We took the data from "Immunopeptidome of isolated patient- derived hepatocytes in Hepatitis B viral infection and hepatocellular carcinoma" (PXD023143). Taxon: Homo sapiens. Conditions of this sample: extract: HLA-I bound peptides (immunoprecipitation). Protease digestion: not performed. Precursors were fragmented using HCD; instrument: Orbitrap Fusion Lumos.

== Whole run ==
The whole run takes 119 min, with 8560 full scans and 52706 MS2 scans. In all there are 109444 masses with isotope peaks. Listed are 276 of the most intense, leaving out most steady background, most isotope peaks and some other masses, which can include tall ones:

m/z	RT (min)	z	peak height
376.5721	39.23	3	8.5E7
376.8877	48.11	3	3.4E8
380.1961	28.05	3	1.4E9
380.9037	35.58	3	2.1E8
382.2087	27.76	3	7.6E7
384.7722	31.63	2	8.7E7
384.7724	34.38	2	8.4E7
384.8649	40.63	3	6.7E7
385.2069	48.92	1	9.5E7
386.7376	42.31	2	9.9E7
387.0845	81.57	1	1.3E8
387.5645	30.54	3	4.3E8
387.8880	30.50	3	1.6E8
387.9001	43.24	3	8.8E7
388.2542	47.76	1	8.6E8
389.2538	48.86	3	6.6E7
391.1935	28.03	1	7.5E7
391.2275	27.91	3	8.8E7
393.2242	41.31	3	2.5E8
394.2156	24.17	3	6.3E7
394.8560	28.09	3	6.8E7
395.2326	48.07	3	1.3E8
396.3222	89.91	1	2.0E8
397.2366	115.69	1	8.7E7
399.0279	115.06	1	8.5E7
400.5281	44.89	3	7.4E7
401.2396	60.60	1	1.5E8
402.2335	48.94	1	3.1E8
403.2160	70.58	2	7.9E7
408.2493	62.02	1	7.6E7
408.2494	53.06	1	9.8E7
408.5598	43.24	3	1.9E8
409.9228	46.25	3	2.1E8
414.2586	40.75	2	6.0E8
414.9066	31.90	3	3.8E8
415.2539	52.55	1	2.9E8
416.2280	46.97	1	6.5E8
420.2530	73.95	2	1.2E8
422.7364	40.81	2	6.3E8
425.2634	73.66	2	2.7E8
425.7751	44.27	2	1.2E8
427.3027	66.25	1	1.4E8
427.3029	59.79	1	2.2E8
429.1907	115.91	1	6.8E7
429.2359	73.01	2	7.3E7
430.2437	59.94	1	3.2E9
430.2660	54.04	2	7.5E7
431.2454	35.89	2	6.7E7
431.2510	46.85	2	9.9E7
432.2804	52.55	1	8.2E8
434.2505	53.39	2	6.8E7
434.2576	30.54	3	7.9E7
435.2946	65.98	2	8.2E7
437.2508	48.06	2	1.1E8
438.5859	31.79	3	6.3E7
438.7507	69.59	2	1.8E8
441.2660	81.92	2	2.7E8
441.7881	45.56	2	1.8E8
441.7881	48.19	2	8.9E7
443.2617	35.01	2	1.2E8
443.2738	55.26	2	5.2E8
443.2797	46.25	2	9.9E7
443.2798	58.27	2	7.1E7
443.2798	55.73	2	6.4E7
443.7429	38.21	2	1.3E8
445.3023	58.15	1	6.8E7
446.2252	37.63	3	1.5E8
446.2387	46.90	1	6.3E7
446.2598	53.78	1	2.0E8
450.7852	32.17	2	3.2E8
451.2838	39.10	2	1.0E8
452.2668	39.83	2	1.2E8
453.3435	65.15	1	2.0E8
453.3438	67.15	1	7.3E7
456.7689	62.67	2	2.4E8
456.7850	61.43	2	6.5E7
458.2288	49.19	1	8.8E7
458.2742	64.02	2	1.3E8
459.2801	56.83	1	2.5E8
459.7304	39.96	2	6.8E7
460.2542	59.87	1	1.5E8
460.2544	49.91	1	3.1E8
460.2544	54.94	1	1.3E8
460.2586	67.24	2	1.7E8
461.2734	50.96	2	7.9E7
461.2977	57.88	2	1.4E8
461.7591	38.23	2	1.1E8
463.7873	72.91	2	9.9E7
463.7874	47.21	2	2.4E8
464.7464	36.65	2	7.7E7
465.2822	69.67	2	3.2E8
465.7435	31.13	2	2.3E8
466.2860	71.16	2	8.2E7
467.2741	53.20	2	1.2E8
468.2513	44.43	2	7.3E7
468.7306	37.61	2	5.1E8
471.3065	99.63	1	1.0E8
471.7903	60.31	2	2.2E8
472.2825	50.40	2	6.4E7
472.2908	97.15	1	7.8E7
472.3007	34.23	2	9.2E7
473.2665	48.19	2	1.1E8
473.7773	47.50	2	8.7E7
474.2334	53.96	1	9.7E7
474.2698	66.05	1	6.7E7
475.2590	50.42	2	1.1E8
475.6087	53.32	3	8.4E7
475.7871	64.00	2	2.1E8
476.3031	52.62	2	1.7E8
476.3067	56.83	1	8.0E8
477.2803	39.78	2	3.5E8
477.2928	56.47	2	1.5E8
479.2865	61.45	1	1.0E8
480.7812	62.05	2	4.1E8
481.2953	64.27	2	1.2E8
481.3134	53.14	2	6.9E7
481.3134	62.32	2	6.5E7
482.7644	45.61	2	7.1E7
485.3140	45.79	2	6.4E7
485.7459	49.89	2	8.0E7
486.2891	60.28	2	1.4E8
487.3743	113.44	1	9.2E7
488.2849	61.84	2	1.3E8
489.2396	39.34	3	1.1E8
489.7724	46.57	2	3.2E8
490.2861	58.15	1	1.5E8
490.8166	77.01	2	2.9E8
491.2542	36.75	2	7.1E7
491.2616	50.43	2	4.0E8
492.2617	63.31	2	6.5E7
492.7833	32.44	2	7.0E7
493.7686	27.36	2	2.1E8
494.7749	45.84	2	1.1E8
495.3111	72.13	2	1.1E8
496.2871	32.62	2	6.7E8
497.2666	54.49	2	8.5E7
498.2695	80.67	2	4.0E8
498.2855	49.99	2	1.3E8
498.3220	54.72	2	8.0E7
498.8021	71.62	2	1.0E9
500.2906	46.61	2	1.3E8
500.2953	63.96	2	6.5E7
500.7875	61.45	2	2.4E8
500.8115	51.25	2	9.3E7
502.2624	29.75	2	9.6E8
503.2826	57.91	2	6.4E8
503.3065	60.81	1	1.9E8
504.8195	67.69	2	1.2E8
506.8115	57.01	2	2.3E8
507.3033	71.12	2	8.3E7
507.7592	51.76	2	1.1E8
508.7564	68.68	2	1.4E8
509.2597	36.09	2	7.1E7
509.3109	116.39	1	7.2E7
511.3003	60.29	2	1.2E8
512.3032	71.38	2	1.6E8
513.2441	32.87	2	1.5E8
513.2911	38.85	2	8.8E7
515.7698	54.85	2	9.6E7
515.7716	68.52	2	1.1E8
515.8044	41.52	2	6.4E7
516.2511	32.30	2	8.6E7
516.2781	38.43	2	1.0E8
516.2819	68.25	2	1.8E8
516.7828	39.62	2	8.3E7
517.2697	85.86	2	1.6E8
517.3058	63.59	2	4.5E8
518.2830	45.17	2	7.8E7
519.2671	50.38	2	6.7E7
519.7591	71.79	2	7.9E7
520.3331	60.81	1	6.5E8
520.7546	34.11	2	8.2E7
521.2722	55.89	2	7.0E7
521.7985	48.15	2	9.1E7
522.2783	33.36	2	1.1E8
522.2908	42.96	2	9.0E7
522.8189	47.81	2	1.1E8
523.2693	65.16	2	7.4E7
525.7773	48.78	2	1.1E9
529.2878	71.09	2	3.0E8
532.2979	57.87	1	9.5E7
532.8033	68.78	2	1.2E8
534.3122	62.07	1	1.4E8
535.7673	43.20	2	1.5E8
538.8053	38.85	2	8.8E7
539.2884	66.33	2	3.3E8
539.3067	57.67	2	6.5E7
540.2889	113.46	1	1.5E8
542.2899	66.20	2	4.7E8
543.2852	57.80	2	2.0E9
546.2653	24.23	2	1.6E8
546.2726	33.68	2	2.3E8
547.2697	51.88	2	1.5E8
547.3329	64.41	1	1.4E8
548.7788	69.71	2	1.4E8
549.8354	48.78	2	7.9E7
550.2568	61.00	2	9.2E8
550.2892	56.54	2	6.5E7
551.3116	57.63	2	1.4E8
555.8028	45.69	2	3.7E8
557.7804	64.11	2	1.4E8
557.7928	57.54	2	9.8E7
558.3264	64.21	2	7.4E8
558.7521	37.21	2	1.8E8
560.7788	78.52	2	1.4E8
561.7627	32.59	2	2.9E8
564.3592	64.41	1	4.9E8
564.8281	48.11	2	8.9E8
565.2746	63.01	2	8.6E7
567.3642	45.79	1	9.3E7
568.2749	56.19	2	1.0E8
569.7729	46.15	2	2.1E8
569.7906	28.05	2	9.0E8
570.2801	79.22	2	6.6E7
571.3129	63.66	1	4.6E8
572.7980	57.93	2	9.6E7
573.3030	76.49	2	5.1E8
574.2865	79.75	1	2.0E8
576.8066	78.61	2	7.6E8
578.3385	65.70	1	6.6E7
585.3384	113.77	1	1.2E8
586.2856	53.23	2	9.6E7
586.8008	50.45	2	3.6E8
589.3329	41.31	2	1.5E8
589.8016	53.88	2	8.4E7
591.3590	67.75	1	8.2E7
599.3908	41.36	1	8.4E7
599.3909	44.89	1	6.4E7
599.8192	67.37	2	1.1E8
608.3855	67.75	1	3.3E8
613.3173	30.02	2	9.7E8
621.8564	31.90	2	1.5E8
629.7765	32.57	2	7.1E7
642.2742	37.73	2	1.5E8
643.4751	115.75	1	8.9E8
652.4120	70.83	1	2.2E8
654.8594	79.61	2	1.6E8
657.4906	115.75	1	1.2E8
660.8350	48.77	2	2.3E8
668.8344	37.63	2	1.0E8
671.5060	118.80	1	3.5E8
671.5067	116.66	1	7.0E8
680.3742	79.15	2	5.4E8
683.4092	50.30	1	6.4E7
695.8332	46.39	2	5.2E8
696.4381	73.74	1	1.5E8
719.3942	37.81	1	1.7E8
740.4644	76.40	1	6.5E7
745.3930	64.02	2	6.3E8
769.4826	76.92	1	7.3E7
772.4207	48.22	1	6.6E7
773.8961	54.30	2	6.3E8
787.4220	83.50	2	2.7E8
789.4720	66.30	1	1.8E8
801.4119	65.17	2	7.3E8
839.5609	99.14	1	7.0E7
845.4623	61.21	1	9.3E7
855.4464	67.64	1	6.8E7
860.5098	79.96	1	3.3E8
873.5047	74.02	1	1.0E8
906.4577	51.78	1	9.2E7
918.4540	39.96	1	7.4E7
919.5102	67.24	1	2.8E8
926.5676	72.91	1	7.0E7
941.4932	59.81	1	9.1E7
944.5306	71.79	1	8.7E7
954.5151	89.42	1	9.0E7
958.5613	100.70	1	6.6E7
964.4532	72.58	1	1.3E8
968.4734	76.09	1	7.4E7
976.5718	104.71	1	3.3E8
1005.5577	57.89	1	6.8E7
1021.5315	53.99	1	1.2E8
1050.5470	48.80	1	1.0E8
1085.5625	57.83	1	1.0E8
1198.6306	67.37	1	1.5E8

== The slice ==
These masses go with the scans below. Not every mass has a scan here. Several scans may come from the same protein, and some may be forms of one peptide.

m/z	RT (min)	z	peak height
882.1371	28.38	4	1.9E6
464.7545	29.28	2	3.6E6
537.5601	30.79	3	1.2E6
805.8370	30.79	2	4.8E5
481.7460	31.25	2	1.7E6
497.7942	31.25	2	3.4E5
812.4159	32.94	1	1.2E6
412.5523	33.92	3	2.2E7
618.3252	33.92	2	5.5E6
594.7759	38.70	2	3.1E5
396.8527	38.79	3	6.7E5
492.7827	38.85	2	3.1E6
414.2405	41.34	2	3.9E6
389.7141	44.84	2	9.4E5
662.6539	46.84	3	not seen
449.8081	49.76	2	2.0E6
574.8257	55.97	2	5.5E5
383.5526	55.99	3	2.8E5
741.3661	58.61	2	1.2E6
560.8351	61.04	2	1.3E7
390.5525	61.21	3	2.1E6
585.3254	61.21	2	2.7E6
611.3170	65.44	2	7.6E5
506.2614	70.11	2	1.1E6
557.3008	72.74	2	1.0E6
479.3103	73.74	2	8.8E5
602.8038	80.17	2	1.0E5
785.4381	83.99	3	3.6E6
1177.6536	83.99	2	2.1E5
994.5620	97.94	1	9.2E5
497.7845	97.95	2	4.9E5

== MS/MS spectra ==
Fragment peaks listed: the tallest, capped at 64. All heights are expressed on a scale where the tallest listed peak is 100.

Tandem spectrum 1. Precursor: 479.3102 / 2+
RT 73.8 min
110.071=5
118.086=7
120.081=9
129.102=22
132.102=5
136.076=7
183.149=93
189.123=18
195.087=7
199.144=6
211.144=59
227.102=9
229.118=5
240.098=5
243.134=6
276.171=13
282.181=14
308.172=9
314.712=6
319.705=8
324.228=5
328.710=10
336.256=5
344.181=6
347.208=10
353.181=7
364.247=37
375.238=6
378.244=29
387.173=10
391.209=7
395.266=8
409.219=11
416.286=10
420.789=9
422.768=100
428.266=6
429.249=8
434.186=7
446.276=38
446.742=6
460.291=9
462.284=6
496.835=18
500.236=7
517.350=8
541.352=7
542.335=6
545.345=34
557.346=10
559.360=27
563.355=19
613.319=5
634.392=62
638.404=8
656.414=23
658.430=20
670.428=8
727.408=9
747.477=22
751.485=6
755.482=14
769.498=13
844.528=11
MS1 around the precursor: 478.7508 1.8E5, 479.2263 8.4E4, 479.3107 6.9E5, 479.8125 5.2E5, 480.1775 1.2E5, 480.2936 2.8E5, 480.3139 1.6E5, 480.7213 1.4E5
Fragment ions: 120.081 [imm F]; 183.149 [a2+]; 189.123 [y2+]; 199.144 [int. VV]; 211.144 [b2+]; 276.171 [int. FK]; 282.181 [y5++]; 324.228 [b3+]; 347.208 [int. AFK]; 375.238 [int. FKV]; 395.266 [b4+]; 416.286 [y4+]; 422.768 [y8++]; 429.249 [int. PIAF]; 446.276 [int. AFKV]; 460.291 [int. IAFK]; 542.335 [b5+]; 557.346 [int. PIAFK]; 563.355 [y5+]; 634.392 [y6+]; 656.414 [int. PIAFKV]; 670.428 [b6+]; 747.477 [y7+]; 751.485 [b7-H2O+]; 769.498 [b7+]; 844.528 [y8+]
ID: LPIAFKVVA [0.99]
From: Runt-related transcription factor 1 (RUNX1, Q01196)

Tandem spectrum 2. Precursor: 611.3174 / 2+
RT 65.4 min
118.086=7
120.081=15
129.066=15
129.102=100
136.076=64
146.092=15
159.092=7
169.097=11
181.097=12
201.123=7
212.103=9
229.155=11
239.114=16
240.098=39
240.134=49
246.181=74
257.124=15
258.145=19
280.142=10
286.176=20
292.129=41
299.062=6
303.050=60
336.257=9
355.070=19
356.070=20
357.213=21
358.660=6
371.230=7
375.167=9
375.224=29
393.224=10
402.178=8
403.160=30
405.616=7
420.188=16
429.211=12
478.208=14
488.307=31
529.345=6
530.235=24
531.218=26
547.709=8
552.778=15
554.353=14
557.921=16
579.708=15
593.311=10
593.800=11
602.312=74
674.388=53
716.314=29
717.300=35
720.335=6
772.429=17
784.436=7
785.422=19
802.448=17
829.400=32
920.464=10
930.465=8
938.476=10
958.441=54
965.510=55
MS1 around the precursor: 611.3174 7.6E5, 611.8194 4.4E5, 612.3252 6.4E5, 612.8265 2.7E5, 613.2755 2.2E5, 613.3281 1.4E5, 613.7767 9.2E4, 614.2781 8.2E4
Fragment ions: 118.086 [y1+]; 136.076 [imm Y]; 159.092 [imm W]; 229.155 [y2-NH3+]; 239.114 [b2-H2O+]; 240.098 [b2-NH3+]; 240.134 [int. EK-H2O]; 246.181 [y2+]; 257.124 [b2+]; 258.145 [int. EK]; 292.129 [int. QY]; 357.213 [y3-H2O+]; 371.230 [int. LEK]; 375.224 [y3+]; 402.178 [b3-H2O+]; 403.160 [b3-NH3+]; 420.188 [b3+]; 429.211 [int. WLE]; 478.208 [int. YQW]; 488.307 [y4+]; 530.235 [b4-H2O+]; 531.218 [b4-NH3+]; 552.778 [b8++]; 602.312 [p-H2O++]; 674.388 [y5+]; 716.314 [b5-H2O+]; 717.300 [b5-NH3+]; 784.436 [y6-H2O+]; 785.422 [y6-NH3+]; 802.448 [y6+]; 829.400 [b6-H2O+]; 958.441 [b7-H2O+]; 965.510 [y7+]
ID: QQYQWLEKV [0.99]
From: Proteasome assembly chaperone 1 (PSMG1, O95456)

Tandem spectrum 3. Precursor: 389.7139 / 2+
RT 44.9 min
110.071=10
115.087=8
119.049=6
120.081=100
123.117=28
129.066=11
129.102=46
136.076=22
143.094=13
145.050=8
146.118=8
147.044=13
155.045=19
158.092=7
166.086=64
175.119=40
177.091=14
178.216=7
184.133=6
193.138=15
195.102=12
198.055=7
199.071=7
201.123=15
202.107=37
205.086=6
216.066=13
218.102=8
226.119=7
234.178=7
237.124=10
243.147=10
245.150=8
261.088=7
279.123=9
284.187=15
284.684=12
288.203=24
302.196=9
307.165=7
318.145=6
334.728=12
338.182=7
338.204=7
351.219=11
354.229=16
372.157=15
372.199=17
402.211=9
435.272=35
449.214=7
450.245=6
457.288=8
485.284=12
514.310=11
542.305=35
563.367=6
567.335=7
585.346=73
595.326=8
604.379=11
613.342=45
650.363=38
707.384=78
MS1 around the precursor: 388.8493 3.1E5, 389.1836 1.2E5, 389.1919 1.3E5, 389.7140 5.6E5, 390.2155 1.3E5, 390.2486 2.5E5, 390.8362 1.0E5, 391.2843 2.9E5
Fragment ions: 120.081 [imm F]; 129.066 [b2+]; 166.086 [y1+]; 237.124 [y2+]; 243.147 [b5++]; 372.199 [b4+]; 457.288 [a5+]; 485.284 [b5+]; 514.310 [a6+]; 542.305 [b6+]; 585.346 [a7+]; 595.326 [b7-H2O+]; 613.342 [b7+]; 650.363 [y6+]; 707.384 [y7+]
ID: AGSRIGAF [0.99]
From: Hydroxymethylglutaryl-CoA synthase, mitochondrial (HMGCS2, P54868)

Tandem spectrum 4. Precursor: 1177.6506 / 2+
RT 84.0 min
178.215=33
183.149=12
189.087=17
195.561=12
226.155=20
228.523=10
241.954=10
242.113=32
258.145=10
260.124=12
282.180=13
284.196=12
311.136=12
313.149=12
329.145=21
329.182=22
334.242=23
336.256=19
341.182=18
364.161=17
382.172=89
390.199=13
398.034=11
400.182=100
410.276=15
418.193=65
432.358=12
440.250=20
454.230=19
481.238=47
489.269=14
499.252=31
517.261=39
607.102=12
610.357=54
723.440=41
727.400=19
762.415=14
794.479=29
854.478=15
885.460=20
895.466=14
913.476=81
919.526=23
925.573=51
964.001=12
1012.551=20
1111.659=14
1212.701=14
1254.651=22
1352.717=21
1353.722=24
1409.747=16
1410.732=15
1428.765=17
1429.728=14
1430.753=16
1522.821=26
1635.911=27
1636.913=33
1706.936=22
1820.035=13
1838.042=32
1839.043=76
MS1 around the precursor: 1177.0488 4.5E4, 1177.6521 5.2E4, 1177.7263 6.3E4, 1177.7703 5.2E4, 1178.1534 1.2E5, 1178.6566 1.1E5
Fragment ions: 189.087 [b2+]; 242.113 [b3-H2O+]; 258.145 [int. SAV]; 260.124 [b3+]; 282.180 [int. PLA]; 284.196 [int. GIL]; 329.145 [b4-H2O+]; 329.182 [int. ASAV]; 341.182 [int. PKD]; 390.199 [a5+]; 400.182 [b5-H2O+]; 410.276 [int. PLAK]; 418.193 [b5+]; 440.250 [int. PKDV]; 489.269 [a6+]; 499.252 [b6-H2O+]; 517.261 [b6+]; 610.357 [int. PKDVGI]; 727.400 [b8+]; 885.460 [b17++]; 919.526 [y17++]; 925.573 [y9+]; 1111.659 [y10+]; 1212.701 [y11+]; 1428.765 [y13+]; 1429.728 [b14+]; 1820.035 [y17-H2O+]; 1838.042 [y17+]
ID: STASAVPLAKTDTWPKDVGILAL [0.90]
From: Hydroxymethylglutaryl-CoA synthase, mitochondrial (HMGCS2, P54868)

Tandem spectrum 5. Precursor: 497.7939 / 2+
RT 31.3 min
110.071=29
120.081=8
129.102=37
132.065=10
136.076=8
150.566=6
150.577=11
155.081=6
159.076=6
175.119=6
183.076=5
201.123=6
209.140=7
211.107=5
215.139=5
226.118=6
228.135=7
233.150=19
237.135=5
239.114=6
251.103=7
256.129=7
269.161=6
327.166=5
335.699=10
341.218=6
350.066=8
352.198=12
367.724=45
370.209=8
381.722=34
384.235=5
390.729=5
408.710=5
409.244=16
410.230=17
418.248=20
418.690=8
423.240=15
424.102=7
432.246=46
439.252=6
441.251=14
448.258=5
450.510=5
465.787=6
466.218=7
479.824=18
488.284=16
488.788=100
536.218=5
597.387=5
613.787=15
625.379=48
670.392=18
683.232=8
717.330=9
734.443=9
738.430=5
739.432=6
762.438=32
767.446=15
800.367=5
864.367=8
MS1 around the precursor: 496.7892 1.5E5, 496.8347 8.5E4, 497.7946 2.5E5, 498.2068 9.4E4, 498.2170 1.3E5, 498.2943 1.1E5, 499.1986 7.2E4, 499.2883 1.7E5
Fragment ions: 110.071 [imm H]; 211.107 [b2-NH3+]; 215.139 [y2-H2O+]; 228.135 [b2+]; 233.150 [y2+]; 239.114 [int. HT]; 352.198 [y3-H2O+]; 370.209 [y3+]; 381.722 [b6++]; 384.235 [b3+]; 423.240 [b7-H2O++]; 432.246 [b7++]; 439.252 [y7-H2O++]; 448.258 [y7++]; 488.788 [p-H2O++]; 597.387 [a5+]; 625.379 [b5+]; 734.443 [a6+]; 762.438 [b6+]; 767.446 [y6+]
ID: VQRLQHTL [0.99]
From: DNA fragmentation factor subunit alpha (DFFA, O00273)

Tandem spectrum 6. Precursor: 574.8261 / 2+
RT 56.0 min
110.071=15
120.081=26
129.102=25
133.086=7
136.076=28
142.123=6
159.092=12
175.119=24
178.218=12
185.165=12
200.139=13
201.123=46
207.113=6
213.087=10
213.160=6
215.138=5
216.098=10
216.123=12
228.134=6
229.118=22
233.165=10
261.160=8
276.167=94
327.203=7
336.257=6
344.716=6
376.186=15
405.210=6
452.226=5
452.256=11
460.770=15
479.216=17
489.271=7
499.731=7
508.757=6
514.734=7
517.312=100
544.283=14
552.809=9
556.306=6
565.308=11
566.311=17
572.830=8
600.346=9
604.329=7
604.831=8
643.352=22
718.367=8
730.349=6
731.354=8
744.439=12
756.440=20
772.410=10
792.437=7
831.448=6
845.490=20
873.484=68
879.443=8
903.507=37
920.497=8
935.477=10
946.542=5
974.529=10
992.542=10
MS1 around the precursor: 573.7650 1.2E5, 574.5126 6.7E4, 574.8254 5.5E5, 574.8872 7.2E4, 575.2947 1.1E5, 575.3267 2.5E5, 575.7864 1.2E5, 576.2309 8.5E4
Fragment ions: 120.081 [imm F]; 175.119 [y1+]; 185.165 [int. LV-CO]; 201.123 [a2+]; 213.160 [int. LV]; 229.118 [b2+]; 233.165 [int. IF-CO]; 261.160 [int. IF]; 276.167 [y2+]; 376.186 [b3+]; 405.210 [y3+]; 452.256 [y7-NH3++]; 460.770 [y7++]; 489.271 [b4+]; 517.312 [y8++]; 544.283 [y4-NH3+]; 566.311 [p-NH3++]; 643.352 [y5-NH3+]; 744.439 [b6+]; 756.440 [y6-NH3+]; 845.490 [a7+]; 873.484 [b7+]; 903.507 [y7-NH3+]; 974.529 [b8+]
ID: DIFLVRETR [0.99]
From: Piezo-type mechanosensitive ion channel component 1 (PIEZO1, Q92508)

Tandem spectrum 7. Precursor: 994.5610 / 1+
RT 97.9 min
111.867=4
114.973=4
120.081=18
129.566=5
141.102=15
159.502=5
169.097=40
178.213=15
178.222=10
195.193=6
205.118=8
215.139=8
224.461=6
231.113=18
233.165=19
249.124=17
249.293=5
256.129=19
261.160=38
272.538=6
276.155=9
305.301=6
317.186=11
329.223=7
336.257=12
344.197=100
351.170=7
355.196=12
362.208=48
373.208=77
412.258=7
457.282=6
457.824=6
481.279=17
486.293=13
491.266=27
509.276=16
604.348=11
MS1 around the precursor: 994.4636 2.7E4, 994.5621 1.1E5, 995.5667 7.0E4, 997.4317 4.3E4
Fragment ions: 120.081 [imm F]; 205.118 [y2+]; 249.124 [b2+]; 256.129 [int. PAS]; 276.155 [y3+]; 355.196 [y4-H2O+]; 362.208 [b3+]; 373.208 [y4+]; 481.279 [a4+]; 486.293 [y5+]; 491.266 [b4-H2O+]; 509.276 [b4+]; 604.348 [b5-H2O+]
ID: FTIFLPASV [0.99]
From: Jerky protein homolog (JRK, O75564)

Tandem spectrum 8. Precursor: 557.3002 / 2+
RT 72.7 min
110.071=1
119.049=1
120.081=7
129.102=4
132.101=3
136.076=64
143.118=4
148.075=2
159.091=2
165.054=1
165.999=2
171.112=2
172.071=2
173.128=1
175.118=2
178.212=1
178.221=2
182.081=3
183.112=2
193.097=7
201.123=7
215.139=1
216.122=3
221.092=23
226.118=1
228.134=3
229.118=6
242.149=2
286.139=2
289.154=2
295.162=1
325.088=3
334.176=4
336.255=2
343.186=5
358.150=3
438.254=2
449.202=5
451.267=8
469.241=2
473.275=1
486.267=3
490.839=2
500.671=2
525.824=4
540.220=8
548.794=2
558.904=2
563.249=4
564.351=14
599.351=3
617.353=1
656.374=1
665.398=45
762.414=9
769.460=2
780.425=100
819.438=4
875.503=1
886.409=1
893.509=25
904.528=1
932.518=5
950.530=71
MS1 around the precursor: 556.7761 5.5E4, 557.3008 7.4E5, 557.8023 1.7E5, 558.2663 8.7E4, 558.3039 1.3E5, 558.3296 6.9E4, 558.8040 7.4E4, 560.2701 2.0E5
Fragment ions: 136.076 [imm Y]; 143.118 [int. GI-CO]; 171.112 [int. GI]; 182.081 [y1+]; 193.097 [a2+]; 201.123 [int. ID-CO]; 215.139 [int. TI]; 221.092 [b2+]; 229.118 [int. ID]; 286.139 [int. GID]; 295.162 [y2+]; 334.176 [b3+]; 438.254 [y7-H2O++]; 449.202 [b4+]; 451.267 [y3+]; 486.267 [int. DTIR]; 564.351 [y4+]; 665.398 [y5+]; 762.414 [y6-H2O+]; 780.425 [y6+]; 819.438 [b7+]; 875.503 [y7-H2O+]; 893.509 [y7+]; 904.528 [a8+]; 932.518 [b8+]; 950.530 [y8+]
ID: YGIDTIRLY [0.99]
From: Leucine--tRNA ligase, mitochondrial (LARS2, Q15031)

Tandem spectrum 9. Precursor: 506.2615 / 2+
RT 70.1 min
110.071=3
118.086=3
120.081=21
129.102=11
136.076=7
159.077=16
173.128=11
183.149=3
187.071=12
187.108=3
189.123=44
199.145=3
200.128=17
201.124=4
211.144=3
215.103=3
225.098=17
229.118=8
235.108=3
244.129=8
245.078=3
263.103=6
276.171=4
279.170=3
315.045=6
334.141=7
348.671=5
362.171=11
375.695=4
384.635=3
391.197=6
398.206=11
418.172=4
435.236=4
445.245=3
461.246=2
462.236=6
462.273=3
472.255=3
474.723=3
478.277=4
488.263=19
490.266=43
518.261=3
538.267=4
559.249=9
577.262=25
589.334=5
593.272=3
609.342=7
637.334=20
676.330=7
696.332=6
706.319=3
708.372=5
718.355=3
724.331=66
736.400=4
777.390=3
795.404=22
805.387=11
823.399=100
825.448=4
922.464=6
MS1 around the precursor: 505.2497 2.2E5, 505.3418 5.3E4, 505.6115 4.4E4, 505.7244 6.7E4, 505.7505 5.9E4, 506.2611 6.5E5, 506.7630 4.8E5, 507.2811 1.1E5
Fragment ions: 120.081 [imm F]; 159.077 [a2+]; 187.071 [b2+]; 189.123 [y2+]; 199.145 [int. VV]; 235.108 [int. DF-CO]; 244.129 [int. KD]; 263.103 [int. DF]; 276.171 [int. FK]; 334.141 [b3+]; 362.171 [int. DFV]; 391.197 [int. FKD]; 462.236 [b4+]; 490.266 [int. KDFV]; 538.267 [int. FKDF]; 559.249 [b5-H2O+]; 577.262 [b5+]; 696.332 [a6+]; 706.319 [b6-H2O+]; 724.331 [b6+]; 795.404 [a7+]; 805.387 [b7-H2O+]; 823.399 [b7+]; 825.448 [y7+]; 922.464 [b8+]
ID: DAFKDFVVA [0.99]
From: Kit ligand (KITLG, P21583)

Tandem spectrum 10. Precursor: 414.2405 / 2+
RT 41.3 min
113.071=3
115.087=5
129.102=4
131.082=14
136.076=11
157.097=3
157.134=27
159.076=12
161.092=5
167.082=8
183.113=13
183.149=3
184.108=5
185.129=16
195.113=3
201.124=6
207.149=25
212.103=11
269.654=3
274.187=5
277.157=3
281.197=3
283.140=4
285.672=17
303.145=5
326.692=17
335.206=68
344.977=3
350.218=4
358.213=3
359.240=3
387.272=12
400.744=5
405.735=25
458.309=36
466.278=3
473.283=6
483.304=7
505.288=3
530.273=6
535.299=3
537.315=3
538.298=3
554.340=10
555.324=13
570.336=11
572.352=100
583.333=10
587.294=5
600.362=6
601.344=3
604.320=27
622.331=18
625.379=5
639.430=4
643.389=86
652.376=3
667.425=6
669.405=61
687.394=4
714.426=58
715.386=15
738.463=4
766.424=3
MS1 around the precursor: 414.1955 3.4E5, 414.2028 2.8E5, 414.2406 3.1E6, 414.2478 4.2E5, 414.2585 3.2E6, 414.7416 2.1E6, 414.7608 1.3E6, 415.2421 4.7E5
Fragment ions: 131.082 [a2+]; 157.134 [int. AL-CO]; 159.076 [b2+]; 184.108 [int. PN-CO]; 185.129 [int. AL]; 212.103 [int. PN]; 274.187 [y2+]; 283.140 [int. PNA]; 326.692 [y6-NH3++]; 335.206 [y6++]; 387.272 [y3+]; 458.309 [y4+]; 555.324 [y5-NH3+]; 572.352 [y5+]; 652.376 [y6-NH3+]; 669.405 [y6+]
ID: ASPNALRV [0.95]
From: Sialoadhesin (SIGLEC1, Q9BZZ2)

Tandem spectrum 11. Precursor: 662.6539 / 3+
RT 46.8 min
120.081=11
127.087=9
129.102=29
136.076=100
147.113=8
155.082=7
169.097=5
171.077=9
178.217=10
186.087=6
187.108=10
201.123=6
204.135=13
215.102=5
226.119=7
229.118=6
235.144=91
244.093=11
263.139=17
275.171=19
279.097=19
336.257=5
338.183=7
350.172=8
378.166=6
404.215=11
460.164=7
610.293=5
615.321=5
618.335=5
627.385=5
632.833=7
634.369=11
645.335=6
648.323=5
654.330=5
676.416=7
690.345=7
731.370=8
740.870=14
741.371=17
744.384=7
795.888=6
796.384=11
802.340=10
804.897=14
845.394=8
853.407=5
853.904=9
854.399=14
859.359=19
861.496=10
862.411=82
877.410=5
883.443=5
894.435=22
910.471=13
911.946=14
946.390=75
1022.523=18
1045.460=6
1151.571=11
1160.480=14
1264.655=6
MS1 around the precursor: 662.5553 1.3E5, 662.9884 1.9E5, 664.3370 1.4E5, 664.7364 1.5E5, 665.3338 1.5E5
Fragment ions: 129.102 [y1-H2O+]; 136.076 [imm Y]; 147.113 [y1+]; 187.108 [y2-NH3+]; 201.123 [int. DL-CO]; 204.135 [y2+]; 215.102 [int. VD]; 229.118 [int. DL]; 235.144 [a2+]; 244.093 [int. DQ]; 263.139 [b2+]; 275.171 [y3+]; 350.172 [a3+]; 378.166 [b3+]; 404.215 [y4+]; 460.164 [int. DQTD]; 632.833 [y11++]; 690.345 [y12++]; 731.370 [y7+]; 740.870 [y13++]; 741.371 [y13++ M+1]; 795.888 [y14-H2O++]; 796.384 [y14-NH3++]; 804.897 [y14++]; 853.407 [y15-H2O++]; 853.904 [y15-NH3++]; 854.399 [y15-NH3++ M+1]; 862.411 [y15++]; 877.410 [y8-NH3+]; 894.435 [y8+]; 911.946 [y16++]; 1022.523 [y9+]; 1151.571 [y10+]; 1264.655 [y11+]
ID: YVDQTDLEKYNNVEAGK [0.99]
From: Hydroxymethylglutaryl-CoA synthase, mitochondrial (HMGCS2, P54868)

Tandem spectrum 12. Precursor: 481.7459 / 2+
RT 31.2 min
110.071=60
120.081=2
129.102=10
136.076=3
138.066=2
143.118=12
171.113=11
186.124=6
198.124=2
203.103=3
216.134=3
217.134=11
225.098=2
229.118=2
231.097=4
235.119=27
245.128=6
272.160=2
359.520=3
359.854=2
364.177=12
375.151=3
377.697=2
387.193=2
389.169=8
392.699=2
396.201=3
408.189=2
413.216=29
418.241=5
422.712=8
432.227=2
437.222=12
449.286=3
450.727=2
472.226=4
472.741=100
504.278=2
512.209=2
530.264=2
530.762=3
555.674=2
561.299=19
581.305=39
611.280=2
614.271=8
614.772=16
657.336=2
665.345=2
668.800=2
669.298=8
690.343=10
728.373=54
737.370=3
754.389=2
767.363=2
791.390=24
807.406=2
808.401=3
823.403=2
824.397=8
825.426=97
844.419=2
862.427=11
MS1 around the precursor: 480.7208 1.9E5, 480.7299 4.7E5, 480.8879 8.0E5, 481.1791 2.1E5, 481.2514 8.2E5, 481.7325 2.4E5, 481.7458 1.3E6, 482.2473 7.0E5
Fragment ions: 110.071 [imm H]; 120.081 [imm F]; 136.076 [imm Y]; 217.134 [int. PF-CO]; 235.119 [b2+]; 245.128 [int. PF]; 364.177 [b3-H2O+]; 392.699 [b6-H2O++]; 408.189 [int. PFY]; 413.216 [y7++]; 418.241 [y4+]; 437.222 [b7++]; 472.741 [p-H2O++]; 581.305 [y5+]; 665.345 [int. PFYTR]; 728.373 [y6+]; 808.401 [y7-NH3+]; 825.426 [y7+]
ID: HPFYTRAA [0.99]
From: Protein BTG1 (BTG1, P62324)

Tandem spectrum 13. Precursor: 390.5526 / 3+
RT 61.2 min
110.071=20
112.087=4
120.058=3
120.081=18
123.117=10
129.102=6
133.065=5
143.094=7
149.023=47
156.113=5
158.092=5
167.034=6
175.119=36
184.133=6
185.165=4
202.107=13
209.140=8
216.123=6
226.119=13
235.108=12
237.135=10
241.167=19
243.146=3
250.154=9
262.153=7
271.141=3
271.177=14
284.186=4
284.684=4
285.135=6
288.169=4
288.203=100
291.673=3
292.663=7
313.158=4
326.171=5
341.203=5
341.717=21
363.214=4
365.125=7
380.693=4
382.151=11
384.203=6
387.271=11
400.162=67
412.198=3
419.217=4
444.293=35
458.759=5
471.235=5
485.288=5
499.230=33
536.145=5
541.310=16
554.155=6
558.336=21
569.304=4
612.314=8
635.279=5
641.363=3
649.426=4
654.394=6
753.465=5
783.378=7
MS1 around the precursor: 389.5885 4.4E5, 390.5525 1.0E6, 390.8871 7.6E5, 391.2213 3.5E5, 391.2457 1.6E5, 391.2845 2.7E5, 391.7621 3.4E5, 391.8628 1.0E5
Fragment ions: 110.071 [imm H]; 112.087 [imm R-NH3]; 120.081 [imm F]; 158.092 [y1-NH3+]; 175.119 [y1+]; 209.140 [int. HV-CO]; 235.108 [a2+]; 237.135 [int. HV]; 271.141 [int. NGV]; 271.177 [y2-NH3+]; 285.135 [int. FH]; 288.203 [y2+]; 382.151 [b3-H2O+]; 384.203 [int. FHV]; 387.271 [y3+]; 400.162 [b3+]; 444.293 [y4+]; 471.235 [a4+]; 499.230 [b4+]; 541.310 [y5-NH3+]; 558.336 [y5+]; 612.314 [b5+]; 654.394 [y6-NH3+]; 753.465 [y7-NH3+]; 783.378 [b7+]
ID: DFHVINGVLR [0.99]
From: Exportin-2 (CSE1L, P55060)

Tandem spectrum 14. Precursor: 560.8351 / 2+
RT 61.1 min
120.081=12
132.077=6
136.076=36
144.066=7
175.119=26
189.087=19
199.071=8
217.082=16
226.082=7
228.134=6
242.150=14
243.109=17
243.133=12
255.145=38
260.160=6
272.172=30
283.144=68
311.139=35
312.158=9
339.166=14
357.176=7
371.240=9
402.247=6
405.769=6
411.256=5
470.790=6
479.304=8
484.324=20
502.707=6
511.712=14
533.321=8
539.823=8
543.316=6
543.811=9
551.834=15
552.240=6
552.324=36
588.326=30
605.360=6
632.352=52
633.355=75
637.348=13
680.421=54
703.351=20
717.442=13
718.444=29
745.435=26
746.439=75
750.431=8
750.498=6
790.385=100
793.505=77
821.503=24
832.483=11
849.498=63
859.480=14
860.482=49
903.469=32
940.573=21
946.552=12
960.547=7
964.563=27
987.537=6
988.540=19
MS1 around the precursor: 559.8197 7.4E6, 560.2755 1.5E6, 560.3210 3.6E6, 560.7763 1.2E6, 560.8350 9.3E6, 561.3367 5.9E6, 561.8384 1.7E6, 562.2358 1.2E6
Fragment ions: 120.081 [imm F]; 136.076 [imm Y]; 175.119 [y1+]; 255.145 [y2-NH3+]; 272.172 [y2+]; 283.144 [a2+]; 311.139 [b2+]; 371.240 [y3+]; 405.769 [y7++]; 470.790 [y8-NH3++]; 479.304 [y8++]; 484.324 [y4+]; 551.834 [p-H2O++]; 552.324 [p-NH3++]; 637.348 [b5+]; 680.421 [y6-NH3+]; 750.431 [b6+]; 793.505 [y7-NH3+]; 821.503 [a7+]; 849.498 [b7+]; 940.573 [y8-NH3+]; 946.552 [b8+]
ID: YFLGRLVPR [0.99]
From: TYRO protein tyrosine kinase-binding protein (TYROBP, O43914)

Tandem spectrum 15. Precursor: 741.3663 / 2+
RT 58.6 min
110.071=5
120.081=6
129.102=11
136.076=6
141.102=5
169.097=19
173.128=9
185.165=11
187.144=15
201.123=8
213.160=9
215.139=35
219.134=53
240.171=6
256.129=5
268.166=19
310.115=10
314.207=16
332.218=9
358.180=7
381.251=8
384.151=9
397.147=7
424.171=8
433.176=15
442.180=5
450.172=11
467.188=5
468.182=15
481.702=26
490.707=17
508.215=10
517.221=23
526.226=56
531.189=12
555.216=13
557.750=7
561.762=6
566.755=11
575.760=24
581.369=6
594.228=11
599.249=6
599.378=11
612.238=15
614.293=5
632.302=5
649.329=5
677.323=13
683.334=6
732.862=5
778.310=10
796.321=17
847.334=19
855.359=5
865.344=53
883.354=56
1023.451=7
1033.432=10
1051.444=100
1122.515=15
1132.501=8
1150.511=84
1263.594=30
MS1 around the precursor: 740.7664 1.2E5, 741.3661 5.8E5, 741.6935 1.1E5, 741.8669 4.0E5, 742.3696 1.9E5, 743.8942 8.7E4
Fragment ions: 110.071 [imm H]; 141.102 [int. PA-CO]; 169.097 [int. PA]; 185.165 [int. VL-CO]; 187.144 [int. LT-CO]; 201.123 [y2-H2O+]; 213.160 [int. VL]; 215.139 [int. LT]; 219.134 [y2+]; 256.129 [int. SPA]; 268.166 [int. PAV]; 310.115 [b3+]; 314.207 [y3-H2O+]; 332.218 [y3+]; 381.251 [int. PAVL]; 397.147 [b4+]; 433.176 [b10-H2O++]; 442.180 [b10++]; 450.172 [b5-H2O+]; 468.182 [b5+]; 481.702 [b11-H2O++]; 490.707 [b11++]; 517.221 [b12-H2O++]; 526.226 [b12++]; 555.216 [b6+]; 566.755 [b13-H2O++]; 575.760 [b13++]; 581.369 [y6-H2O+]; 594.228 [b7-H2O+]; 599.378 [y6+]; 612.238 [b7+]; 632.302 [b14++]; 778.310 [b9-H2O+]; 796.321 [b9+]; 855.359 [a10+]; 865.344 [b10-H2O+]; 883.354 [b10+]; 1023.451 [a12+]; 1033.432 [b12-H2O+]; 1051.444 [b12+]; 1122.515 [a13+]; 1132.501 [b13-H2O+]; 1150.511 [b13+]; 1263.594 [b14+]
ID: DGHSASGPSSPAVLTV [0.99]
From: Sialoadhesin (SIGLEC1, Q9BZZ2)

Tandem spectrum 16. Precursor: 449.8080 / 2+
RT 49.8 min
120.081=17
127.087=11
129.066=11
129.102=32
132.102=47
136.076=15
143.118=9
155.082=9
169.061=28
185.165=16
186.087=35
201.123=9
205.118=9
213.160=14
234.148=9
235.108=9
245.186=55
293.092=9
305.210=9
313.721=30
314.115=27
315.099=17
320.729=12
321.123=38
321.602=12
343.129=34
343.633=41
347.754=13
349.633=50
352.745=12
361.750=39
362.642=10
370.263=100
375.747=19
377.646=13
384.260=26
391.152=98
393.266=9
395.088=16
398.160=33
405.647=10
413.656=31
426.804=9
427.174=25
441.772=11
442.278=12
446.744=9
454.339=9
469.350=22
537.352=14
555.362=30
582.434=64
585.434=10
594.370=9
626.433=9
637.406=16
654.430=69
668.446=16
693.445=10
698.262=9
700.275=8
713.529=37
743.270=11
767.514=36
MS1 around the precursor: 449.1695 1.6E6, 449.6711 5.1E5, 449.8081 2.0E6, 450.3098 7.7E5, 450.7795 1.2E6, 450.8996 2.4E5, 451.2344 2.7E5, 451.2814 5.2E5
Fragment ions: 132.102 [y1+]; 169.061 [b2-NH3+]; 186.087 [b2+]; 245.186 [y2+]; 375.747 [b7-NH3++]; 384.260 [b7++]; 442.278 [b4+]; 454.339 [int. KLVL]; 469.350 [int. KKLV]; 537.352 [b5-H2O+]; 555.362 [b5+]; 585.434 [y5+]; 626.433 [a6+]; 637.406 [b6-NH3+]; 654.430 [b6+]; 713.529 [y6+]; 767.514 [b7+]
ID: GQKKLVLI [0.95]
From: Guanine nucleotide-binding protein-like 3 (GNL3, Q9BVP2)

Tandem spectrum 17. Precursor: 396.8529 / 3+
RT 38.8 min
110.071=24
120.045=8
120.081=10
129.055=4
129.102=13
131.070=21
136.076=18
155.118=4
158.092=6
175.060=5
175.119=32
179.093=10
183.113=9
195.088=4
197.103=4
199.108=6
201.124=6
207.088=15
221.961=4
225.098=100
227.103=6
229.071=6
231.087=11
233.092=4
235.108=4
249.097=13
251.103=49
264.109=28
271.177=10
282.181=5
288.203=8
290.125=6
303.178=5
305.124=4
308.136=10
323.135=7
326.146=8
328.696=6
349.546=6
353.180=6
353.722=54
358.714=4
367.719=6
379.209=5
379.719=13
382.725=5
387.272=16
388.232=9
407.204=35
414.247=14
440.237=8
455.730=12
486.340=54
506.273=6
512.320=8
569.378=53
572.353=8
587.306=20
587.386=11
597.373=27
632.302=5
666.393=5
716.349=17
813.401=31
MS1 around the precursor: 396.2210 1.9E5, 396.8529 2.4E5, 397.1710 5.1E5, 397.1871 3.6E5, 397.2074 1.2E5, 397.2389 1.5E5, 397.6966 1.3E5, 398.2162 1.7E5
Fragment ions: 110.071 [imm H]; 120.081 [imm F]; 136.076 [imm Y]; 158.092 [y1-NH3+]; 175.119 [y1+]; 251.103 [a2+]; 303.178 [y2+]; 407.204 [y6++]; 440.237 [y3+]; 455.730 [y7++]; 587.306 [y4+]; 716.349 [y5+]; 813.401 [y6+]
ID: DYPPEFHQR [0.99]
From: YTH domain-containing protein 1 (YTHDC1, Q96MU7)

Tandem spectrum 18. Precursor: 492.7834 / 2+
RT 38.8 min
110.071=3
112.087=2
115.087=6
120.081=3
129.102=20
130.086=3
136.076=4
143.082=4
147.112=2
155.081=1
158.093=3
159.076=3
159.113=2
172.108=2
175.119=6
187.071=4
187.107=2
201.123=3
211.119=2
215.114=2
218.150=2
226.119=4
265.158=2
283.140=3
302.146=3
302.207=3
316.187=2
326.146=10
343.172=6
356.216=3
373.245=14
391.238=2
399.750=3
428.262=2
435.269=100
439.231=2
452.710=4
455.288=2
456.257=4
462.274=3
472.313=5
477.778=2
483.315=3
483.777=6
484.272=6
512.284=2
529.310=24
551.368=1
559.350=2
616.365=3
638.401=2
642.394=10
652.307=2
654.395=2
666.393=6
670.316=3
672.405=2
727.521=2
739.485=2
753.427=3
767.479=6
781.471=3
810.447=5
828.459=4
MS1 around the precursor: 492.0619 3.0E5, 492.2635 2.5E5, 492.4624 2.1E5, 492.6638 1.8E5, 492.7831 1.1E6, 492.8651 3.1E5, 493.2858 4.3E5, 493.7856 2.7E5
Fragment ions: 112.087 [imm R-NH3]; 158.093 [y1-NH3+]; 159.076 [a2+]; 175.119 [y1+]; 187.071 [b2+]; 201.123 [int. LS]; 215.114 [y2-NH3+]; 265.158 [y5++]; 302.146 [y3-NH3+]; 326.146 [b3-NH3+]; 343.172 [b3+]; 391.238 [y7-NH3++]; 399.750 [y7++]; 428.262 [a4+]; 435.269 [y8++]; 439.231 [b4-NH3+]; 456.257 [b4+]; 483.777 [p-H2O++]; 484.272 [p-NH3++]; 512.284 [y5-NH3+]; 529.310 [y5+]; 638.401 [a6+]; 642.394 [y6+]; 666.393 [b6+]; 753.427 [b7+]; 781.471 [y7-NH3+]; 810.447 [b8+]
ID: DARIPLSGR [0.99]
From: Mitochondrial ribosome-associated GTPase 1 (MTG1, Q9BT17)

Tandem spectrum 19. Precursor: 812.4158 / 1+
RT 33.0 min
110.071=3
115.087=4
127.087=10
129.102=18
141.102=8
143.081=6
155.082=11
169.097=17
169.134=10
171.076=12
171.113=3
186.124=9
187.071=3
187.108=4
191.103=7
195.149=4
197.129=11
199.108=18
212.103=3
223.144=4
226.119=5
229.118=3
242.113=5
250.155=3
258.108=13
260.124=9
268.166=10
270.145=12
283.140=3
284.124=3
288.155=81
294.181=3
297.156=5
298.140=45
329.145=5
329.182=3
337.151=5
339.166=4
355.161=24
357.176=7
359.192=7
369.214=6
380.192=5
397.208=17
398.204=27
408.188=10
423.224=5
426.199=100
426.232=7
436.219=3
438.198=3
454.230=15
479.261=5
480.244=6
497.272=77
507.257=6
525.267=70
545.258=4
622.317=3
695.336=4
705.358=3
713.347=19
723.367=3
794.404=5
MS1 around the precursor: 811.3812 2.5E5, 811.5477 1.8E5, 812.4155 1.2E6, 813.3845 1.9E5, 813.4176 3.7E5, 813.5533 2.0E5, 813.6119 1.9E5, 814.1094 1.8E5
Fragment ions: 169.134 [a2+]; 191.103 [y2+]; 197.129 [b2+]; 226.119 [int. GAP]; 258.108 [int. AEG]; 268.166 [b3+]; 270.145 [y3-H2O+]; 288.155 [y3+]; 298.140 [int. PAE]; 329.145 [int. AEGA]; 355.161 [int. PAEG]; 359.192 [y4+]; 369.214 [a4+]; 397.208 [b4+]; 398.204 [y5-H2O+]; 426.199 [int. PAEGA]; 426.232 [a5+]; 436.219 [b5-H2O+]; 454.230 [b5+]; 497.272 [a6+]; 507.257 [b6-H2O+]; 525.267 [b6+]; 545.258 [y6+]; 622.317 [b7+]; 695.336 [y8-H2O+]; 705.358 [b8-H2O+]; 713.347 [y8+]; 723.367 [b8+]; 794.404 [p-H2O+]
ID: VPAEGAPTA [0.99]
From: RNA polymerase II subunit A C-terminal domain phosphatase (CTDP1, Q9Y5B0)

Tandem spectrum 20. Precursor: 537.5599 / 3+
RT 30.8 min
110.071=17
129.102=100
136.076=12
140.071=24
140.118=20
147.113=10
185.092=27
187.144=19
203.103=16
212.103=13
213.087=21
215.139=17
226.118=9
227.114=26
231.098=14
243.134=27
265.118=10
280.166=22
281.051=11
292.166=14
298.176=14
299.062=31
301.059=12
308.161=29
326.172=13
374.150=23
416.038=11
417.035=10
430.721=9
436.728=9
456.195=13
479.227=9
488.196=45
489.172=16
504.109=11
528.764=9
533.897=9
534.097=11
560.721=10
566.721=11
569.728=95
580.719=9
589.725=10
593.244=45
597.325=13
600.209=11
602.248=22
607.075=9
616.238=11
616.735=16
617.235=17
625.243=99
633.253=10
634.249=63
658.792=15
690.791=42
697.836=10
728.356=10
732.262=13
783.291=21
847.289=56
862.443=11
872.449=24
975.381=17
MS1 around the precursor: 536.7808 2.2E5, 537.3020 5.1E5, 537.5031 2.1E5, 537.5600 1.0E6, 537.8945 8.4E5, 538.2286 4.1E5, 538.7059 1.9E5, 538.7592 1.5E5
Fragment ions: 110.071 [imm H]; 136.076 [imm Y]; 187.144 [int. TI-CO]; 203.103 [a2+]; 213.087 [b2-H2O+]; 215.139 [int. TI]; 227.114 [y2+]; 231.098 [b2+]; 243.134 [int. IE]; 292.166 [int. YK]; 326.172 [b3-H2O+]; 374.150 [y3+]; 456.195 [y8-CH4SO++]; 488.196 [y8++]; 489.172 [y4+]; 560.721 [y9-H2O++]; 569.728 [y9++]; 600.209 [y5-NH3+]; 602.248 [y10-CH4SO++]; 617.235 [y5+]; 625.243 [y10-H2O++]; 634.249 [y10++]; 658.792 [y11-CH4SO++]; 690.791 [y11++]; 732.262 [y6+]; 783.291 [y7-CH4SO+]; 847.289 [y7+]; 975.381 [y8+]
ID: ETIEYKDDQDM(+15.99)HA [0.99]
From: Cordon-bleu protein-like 1 (COBLL1, Q53SF7)

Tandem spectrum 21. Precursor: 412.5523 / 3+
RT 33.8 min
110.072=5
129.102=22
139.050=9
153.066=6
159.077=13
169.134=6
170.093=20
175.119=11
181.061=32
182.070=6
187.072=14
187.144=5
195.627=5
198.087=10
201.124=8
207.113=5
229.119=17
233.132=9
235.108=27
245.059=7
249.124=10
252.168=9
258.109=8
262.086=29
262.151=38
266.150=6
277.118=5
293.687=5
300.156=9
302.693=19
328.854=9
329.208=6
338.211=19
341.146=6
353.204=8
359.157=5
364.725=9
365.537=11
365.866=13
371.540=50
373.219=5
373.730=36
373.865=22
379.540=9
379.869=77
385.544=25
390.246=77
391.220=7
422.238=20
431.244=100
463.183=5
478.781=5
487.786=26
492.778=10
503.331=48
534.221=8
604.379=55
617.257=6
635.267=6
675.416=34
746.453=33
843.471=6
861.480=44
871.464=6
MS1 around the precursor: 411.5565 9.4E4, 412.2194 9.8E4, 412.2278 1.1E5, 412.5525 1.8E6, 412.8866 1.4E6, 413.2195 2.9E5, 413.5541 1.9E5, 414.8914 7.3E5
Fragment ions: 159.077 [int. DA-CO]; 175.119 [y1+]; 187.072 [int. DA]; 195.627 [y3++]; 198.087 [b2-CH4SO+]; 201.124 [int. ID-CO]; 229.119 [int. ID]; 245.059 [b2-NH3+]; 252.168 [y4++]; 258.109 [int. DAA]; 262.086 [b2+]; 262.151 [y2+]; 293.687 [y5-H2O++]; 300.156 [int. IDA]; 302.693 [y5++]; 329.208 [y6-H2O++]; 338.211 [y6++]; 359.157 [int. DAAT]; 364.725 [y7-H2O++]; 373.219 [y3-NH3+]; 373.730 [y7++]; 390.246 [y3+]; 391.220 [p-CH4SO+++]; 422.238 [y8-H2O++]; 431.244 [y8++]; 478.781 [y9-H2O++]; 487.786 [y9++]; 503.331 [y4+]; 604.379 [y5+]; 675.416 [y6+]; 746.453 [y7+]; 843.471 [y8-H2O+]; 861.480 [y8+]
ID: NM(+15.99)IDAATLKSR [0.99]
From: Fibrinogen gamma chain (FGG, P02679)

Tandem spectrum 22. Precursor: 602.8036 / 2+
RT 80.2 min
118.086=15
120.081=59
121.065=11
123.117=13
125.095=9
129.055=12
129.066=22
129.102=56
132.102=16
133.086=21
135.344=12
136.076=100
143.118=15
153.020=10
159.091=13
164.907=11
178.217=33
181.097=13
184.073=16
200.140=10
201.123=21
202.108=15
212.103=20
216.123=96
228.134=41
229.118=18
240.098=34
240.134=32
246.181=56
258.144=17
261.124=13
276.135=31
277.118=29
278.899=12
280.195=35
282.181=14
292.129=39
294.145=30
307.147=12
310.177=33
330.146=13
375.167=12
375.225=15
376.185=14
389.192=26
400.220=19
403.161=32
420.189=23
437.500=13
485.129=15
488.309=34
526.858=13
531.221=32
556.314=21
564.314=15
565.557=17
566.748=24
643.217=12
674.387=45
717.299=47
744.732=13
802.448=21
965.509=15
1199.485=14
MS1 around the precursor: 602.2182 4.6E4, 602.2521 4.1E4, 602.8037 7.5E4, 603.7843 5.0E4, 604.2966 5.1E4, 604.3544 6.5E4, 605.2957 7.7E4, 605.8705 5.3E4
Against scan 2, the neutral mass is about 17.03 Da lighter. The peaks in common include that scan's y1+, y2+, y3+, y4+, y5+, y6+ and y7+. Moved by the same mass: scan 2's b2+ to 240.098, b3+ to 403.161.
Fragment ions: 118.086 [y1+]; 136.076 [imm Y]; 159.091 [imm W]; 212.103 [a2+]; 240.098 [b2+]; 246.181 [y2+]; 375.167 [a3+]; 375.225 [y3+]; 403.161 [b3+]; 420.189 [int. QYQ]; 488.309 [y4+]; 531.221 [b4+]; 674.387 [y5+]; 717.299 [b5+]; 802.448 [y6+]; 965.509 [y7+]
ID: (-17.03)-QQYQWLEKV [0.99]
From: Proteasome assembly chaperone 1 (PSMG1, O95456)

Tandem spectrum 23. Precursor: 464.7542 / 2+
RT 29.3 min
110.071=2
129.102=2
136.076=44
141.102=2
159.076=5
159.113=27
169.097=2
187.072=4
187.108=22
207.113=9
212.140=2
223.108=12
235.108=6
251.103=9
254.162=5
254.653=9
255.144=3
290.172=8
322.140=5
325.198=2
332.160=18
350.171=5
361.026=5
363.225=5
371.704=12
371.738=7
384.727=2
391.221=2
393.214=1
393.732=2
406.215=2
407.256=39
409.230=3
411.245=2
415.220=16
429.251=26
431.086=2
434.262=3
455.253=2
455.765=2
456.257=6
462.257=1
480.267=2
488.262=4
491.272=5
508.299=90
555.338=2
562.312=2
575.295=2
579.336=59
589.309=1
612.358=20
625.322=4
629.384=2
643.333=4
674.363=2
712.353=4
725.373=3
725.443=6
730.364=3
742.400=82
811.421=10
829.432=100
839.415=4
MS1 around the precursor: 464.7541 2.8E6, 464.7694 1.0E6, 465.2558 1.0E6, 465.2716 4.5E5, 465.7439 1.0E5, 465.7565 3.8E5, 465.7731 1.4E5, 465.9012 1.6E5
Fragment ions: 110.071 [imm H]; 136.076 [imm Y]; 159.113 [a2+]; 169.097 [b2-H2O+]; 187.108 [b2+]; 207.113 [int. YA-CO]; 223.108 [int. SY-CO]; 235.108 [int. YA]; 251.103 [int. SY]; 254.162 [int. PR]; 254.653 [y4++]; 255.144 [y2+]; 290.172 [y5++]; 322.140 [int. SYA]; 325.198 [int. APR]; 332.160 [b3-H2O+]; 350.171 [b3+]; 371.704 [y6++]; 391.221 [int. PRH]; 406.215 [b7++]; 411.245 [y3+]; 415.220 [y7++]; 462.257 [int. APRH]; 488.262 [int. YAPR]; 491.272 [y4-NH3+]; 508.299 [y4+]; 562.312 [y5-NH3+]; 579.336 [y5+]; 674.363 [b6+]; 725.373 [y6-NH3+]; 742.400 [y6+]; 811.421 [b7+]; 829.432 [y7+]
ID: VSYAPRHV [0.99]
From: Sialoadhesin (SIGLEC1, Q9BZZ2)

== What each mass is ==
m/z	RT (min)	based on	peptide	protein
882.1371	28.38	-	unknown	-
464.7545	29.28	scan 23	VSYAPRHV	SIGLEC1
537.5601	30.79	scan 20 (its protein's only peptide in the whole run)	ETIEYKDDQDM(+15.99)HA	COBLL1 (rests on one peptide)
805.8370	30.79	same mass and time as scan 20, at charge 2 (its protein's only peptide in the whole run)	ETIEYKDDQDM(+15.99)HA	COBLL1 (rests on one peptide)
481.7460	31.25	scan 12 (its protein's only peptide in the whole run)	HPFYTRAA	BTG1 (rests on one peptide)
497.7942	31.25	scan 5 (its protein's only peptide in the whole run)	VQRLQHTL	DFFA (rests on one peptide)
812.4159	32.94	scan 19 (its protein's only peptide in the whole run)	VPAEGAPTA	CTDP1 (rests on one peptide)
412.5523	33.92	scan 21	NM(+15.99)IDAATLKSR	FGG
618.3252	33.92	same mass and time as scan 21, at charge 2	NM(+15.99)IDAATLKSR	FGG
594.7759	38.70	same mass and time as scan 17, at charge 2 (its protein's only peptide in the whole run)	DYPPEFHQR	YTHDC1 (rests on one peptide)
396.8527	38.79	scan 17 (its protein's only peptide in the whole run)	DYPPEFHQR	YTHDC1 (rests on one peptide)
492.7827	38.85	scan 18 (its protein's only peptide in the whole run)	DARIPLSGR	MTG1 (rests on one peptide)
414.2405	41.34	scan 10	ASPNALRV	SIGLEC1
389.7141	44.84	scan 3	AGSRIGAF	HMGCS2
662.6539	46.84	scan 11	YVDQTDLEKYNNVEAGK	HMGCS2
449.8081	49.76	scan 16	GQKKLVLI	GNL3
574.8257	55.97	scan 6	DIFLVRETR	PIEZO1
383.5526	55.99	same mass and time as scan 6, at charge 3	DIFLVRETR	PIEZO1
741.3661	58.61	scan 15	DGHSASGPSSPAVLTV	SIGLEC1
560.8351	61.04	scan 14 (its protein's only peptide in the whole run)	YFLGRLVPR	TYROBP (rests on one peptide)
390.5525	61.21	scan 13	DFHVINGVLR	CSE1L
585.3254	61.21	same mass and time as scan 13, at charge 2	DFHVINGVLR	CSE1L
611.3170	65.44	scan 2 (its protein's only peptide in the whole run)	QQYQWLEKV	PSMG1 (rests on one peptide)
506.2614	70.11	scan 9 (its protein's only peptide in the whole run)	DAFKDFVVA	KITLG (rests on one peptide)
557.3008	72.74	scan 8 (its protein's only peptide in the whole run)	YGIDTIRLY	LARS2 (rests on one peptide)
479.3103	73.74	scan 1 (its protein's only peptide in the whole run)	LPIAFKVVA	RUNX1 (rests on one peptide)
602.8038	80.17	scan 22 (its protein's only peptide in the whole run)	(-17.03)-QQYQWLEKV	PSMG1 (rests on one peptide)
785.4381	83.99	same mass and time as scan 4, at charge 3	STASAVPLAKTDTWPKDVGILAL	HMGCS2
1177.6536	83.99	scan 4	STASAVPLAKTDTWPKDVGILAL	HMGCS2
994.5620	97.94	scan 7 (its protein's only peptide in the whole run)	FTIFLPASV	JRK (rests on one peptide)
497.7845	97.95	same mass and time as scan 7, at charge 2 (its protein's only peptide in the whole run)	FTIFLPASV	JRK (rests on one peptide)

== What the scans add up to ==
- Scans 3, 4 and 11: 3 peptides of Hydroxymethylglutaryl-CoA synthase, mitochondrial (HMGCS2, P54868). These scans cover residues 37-59, 67-83 and 403-410 of its 508 residues.
- Scans 10, 15 and 23: 3 peptides of Sialoadhesin (SIGLEC1, Q9BZZ2). These scans cover residues 579-594, 980-987 and 1591-1598 of its 1709 residues.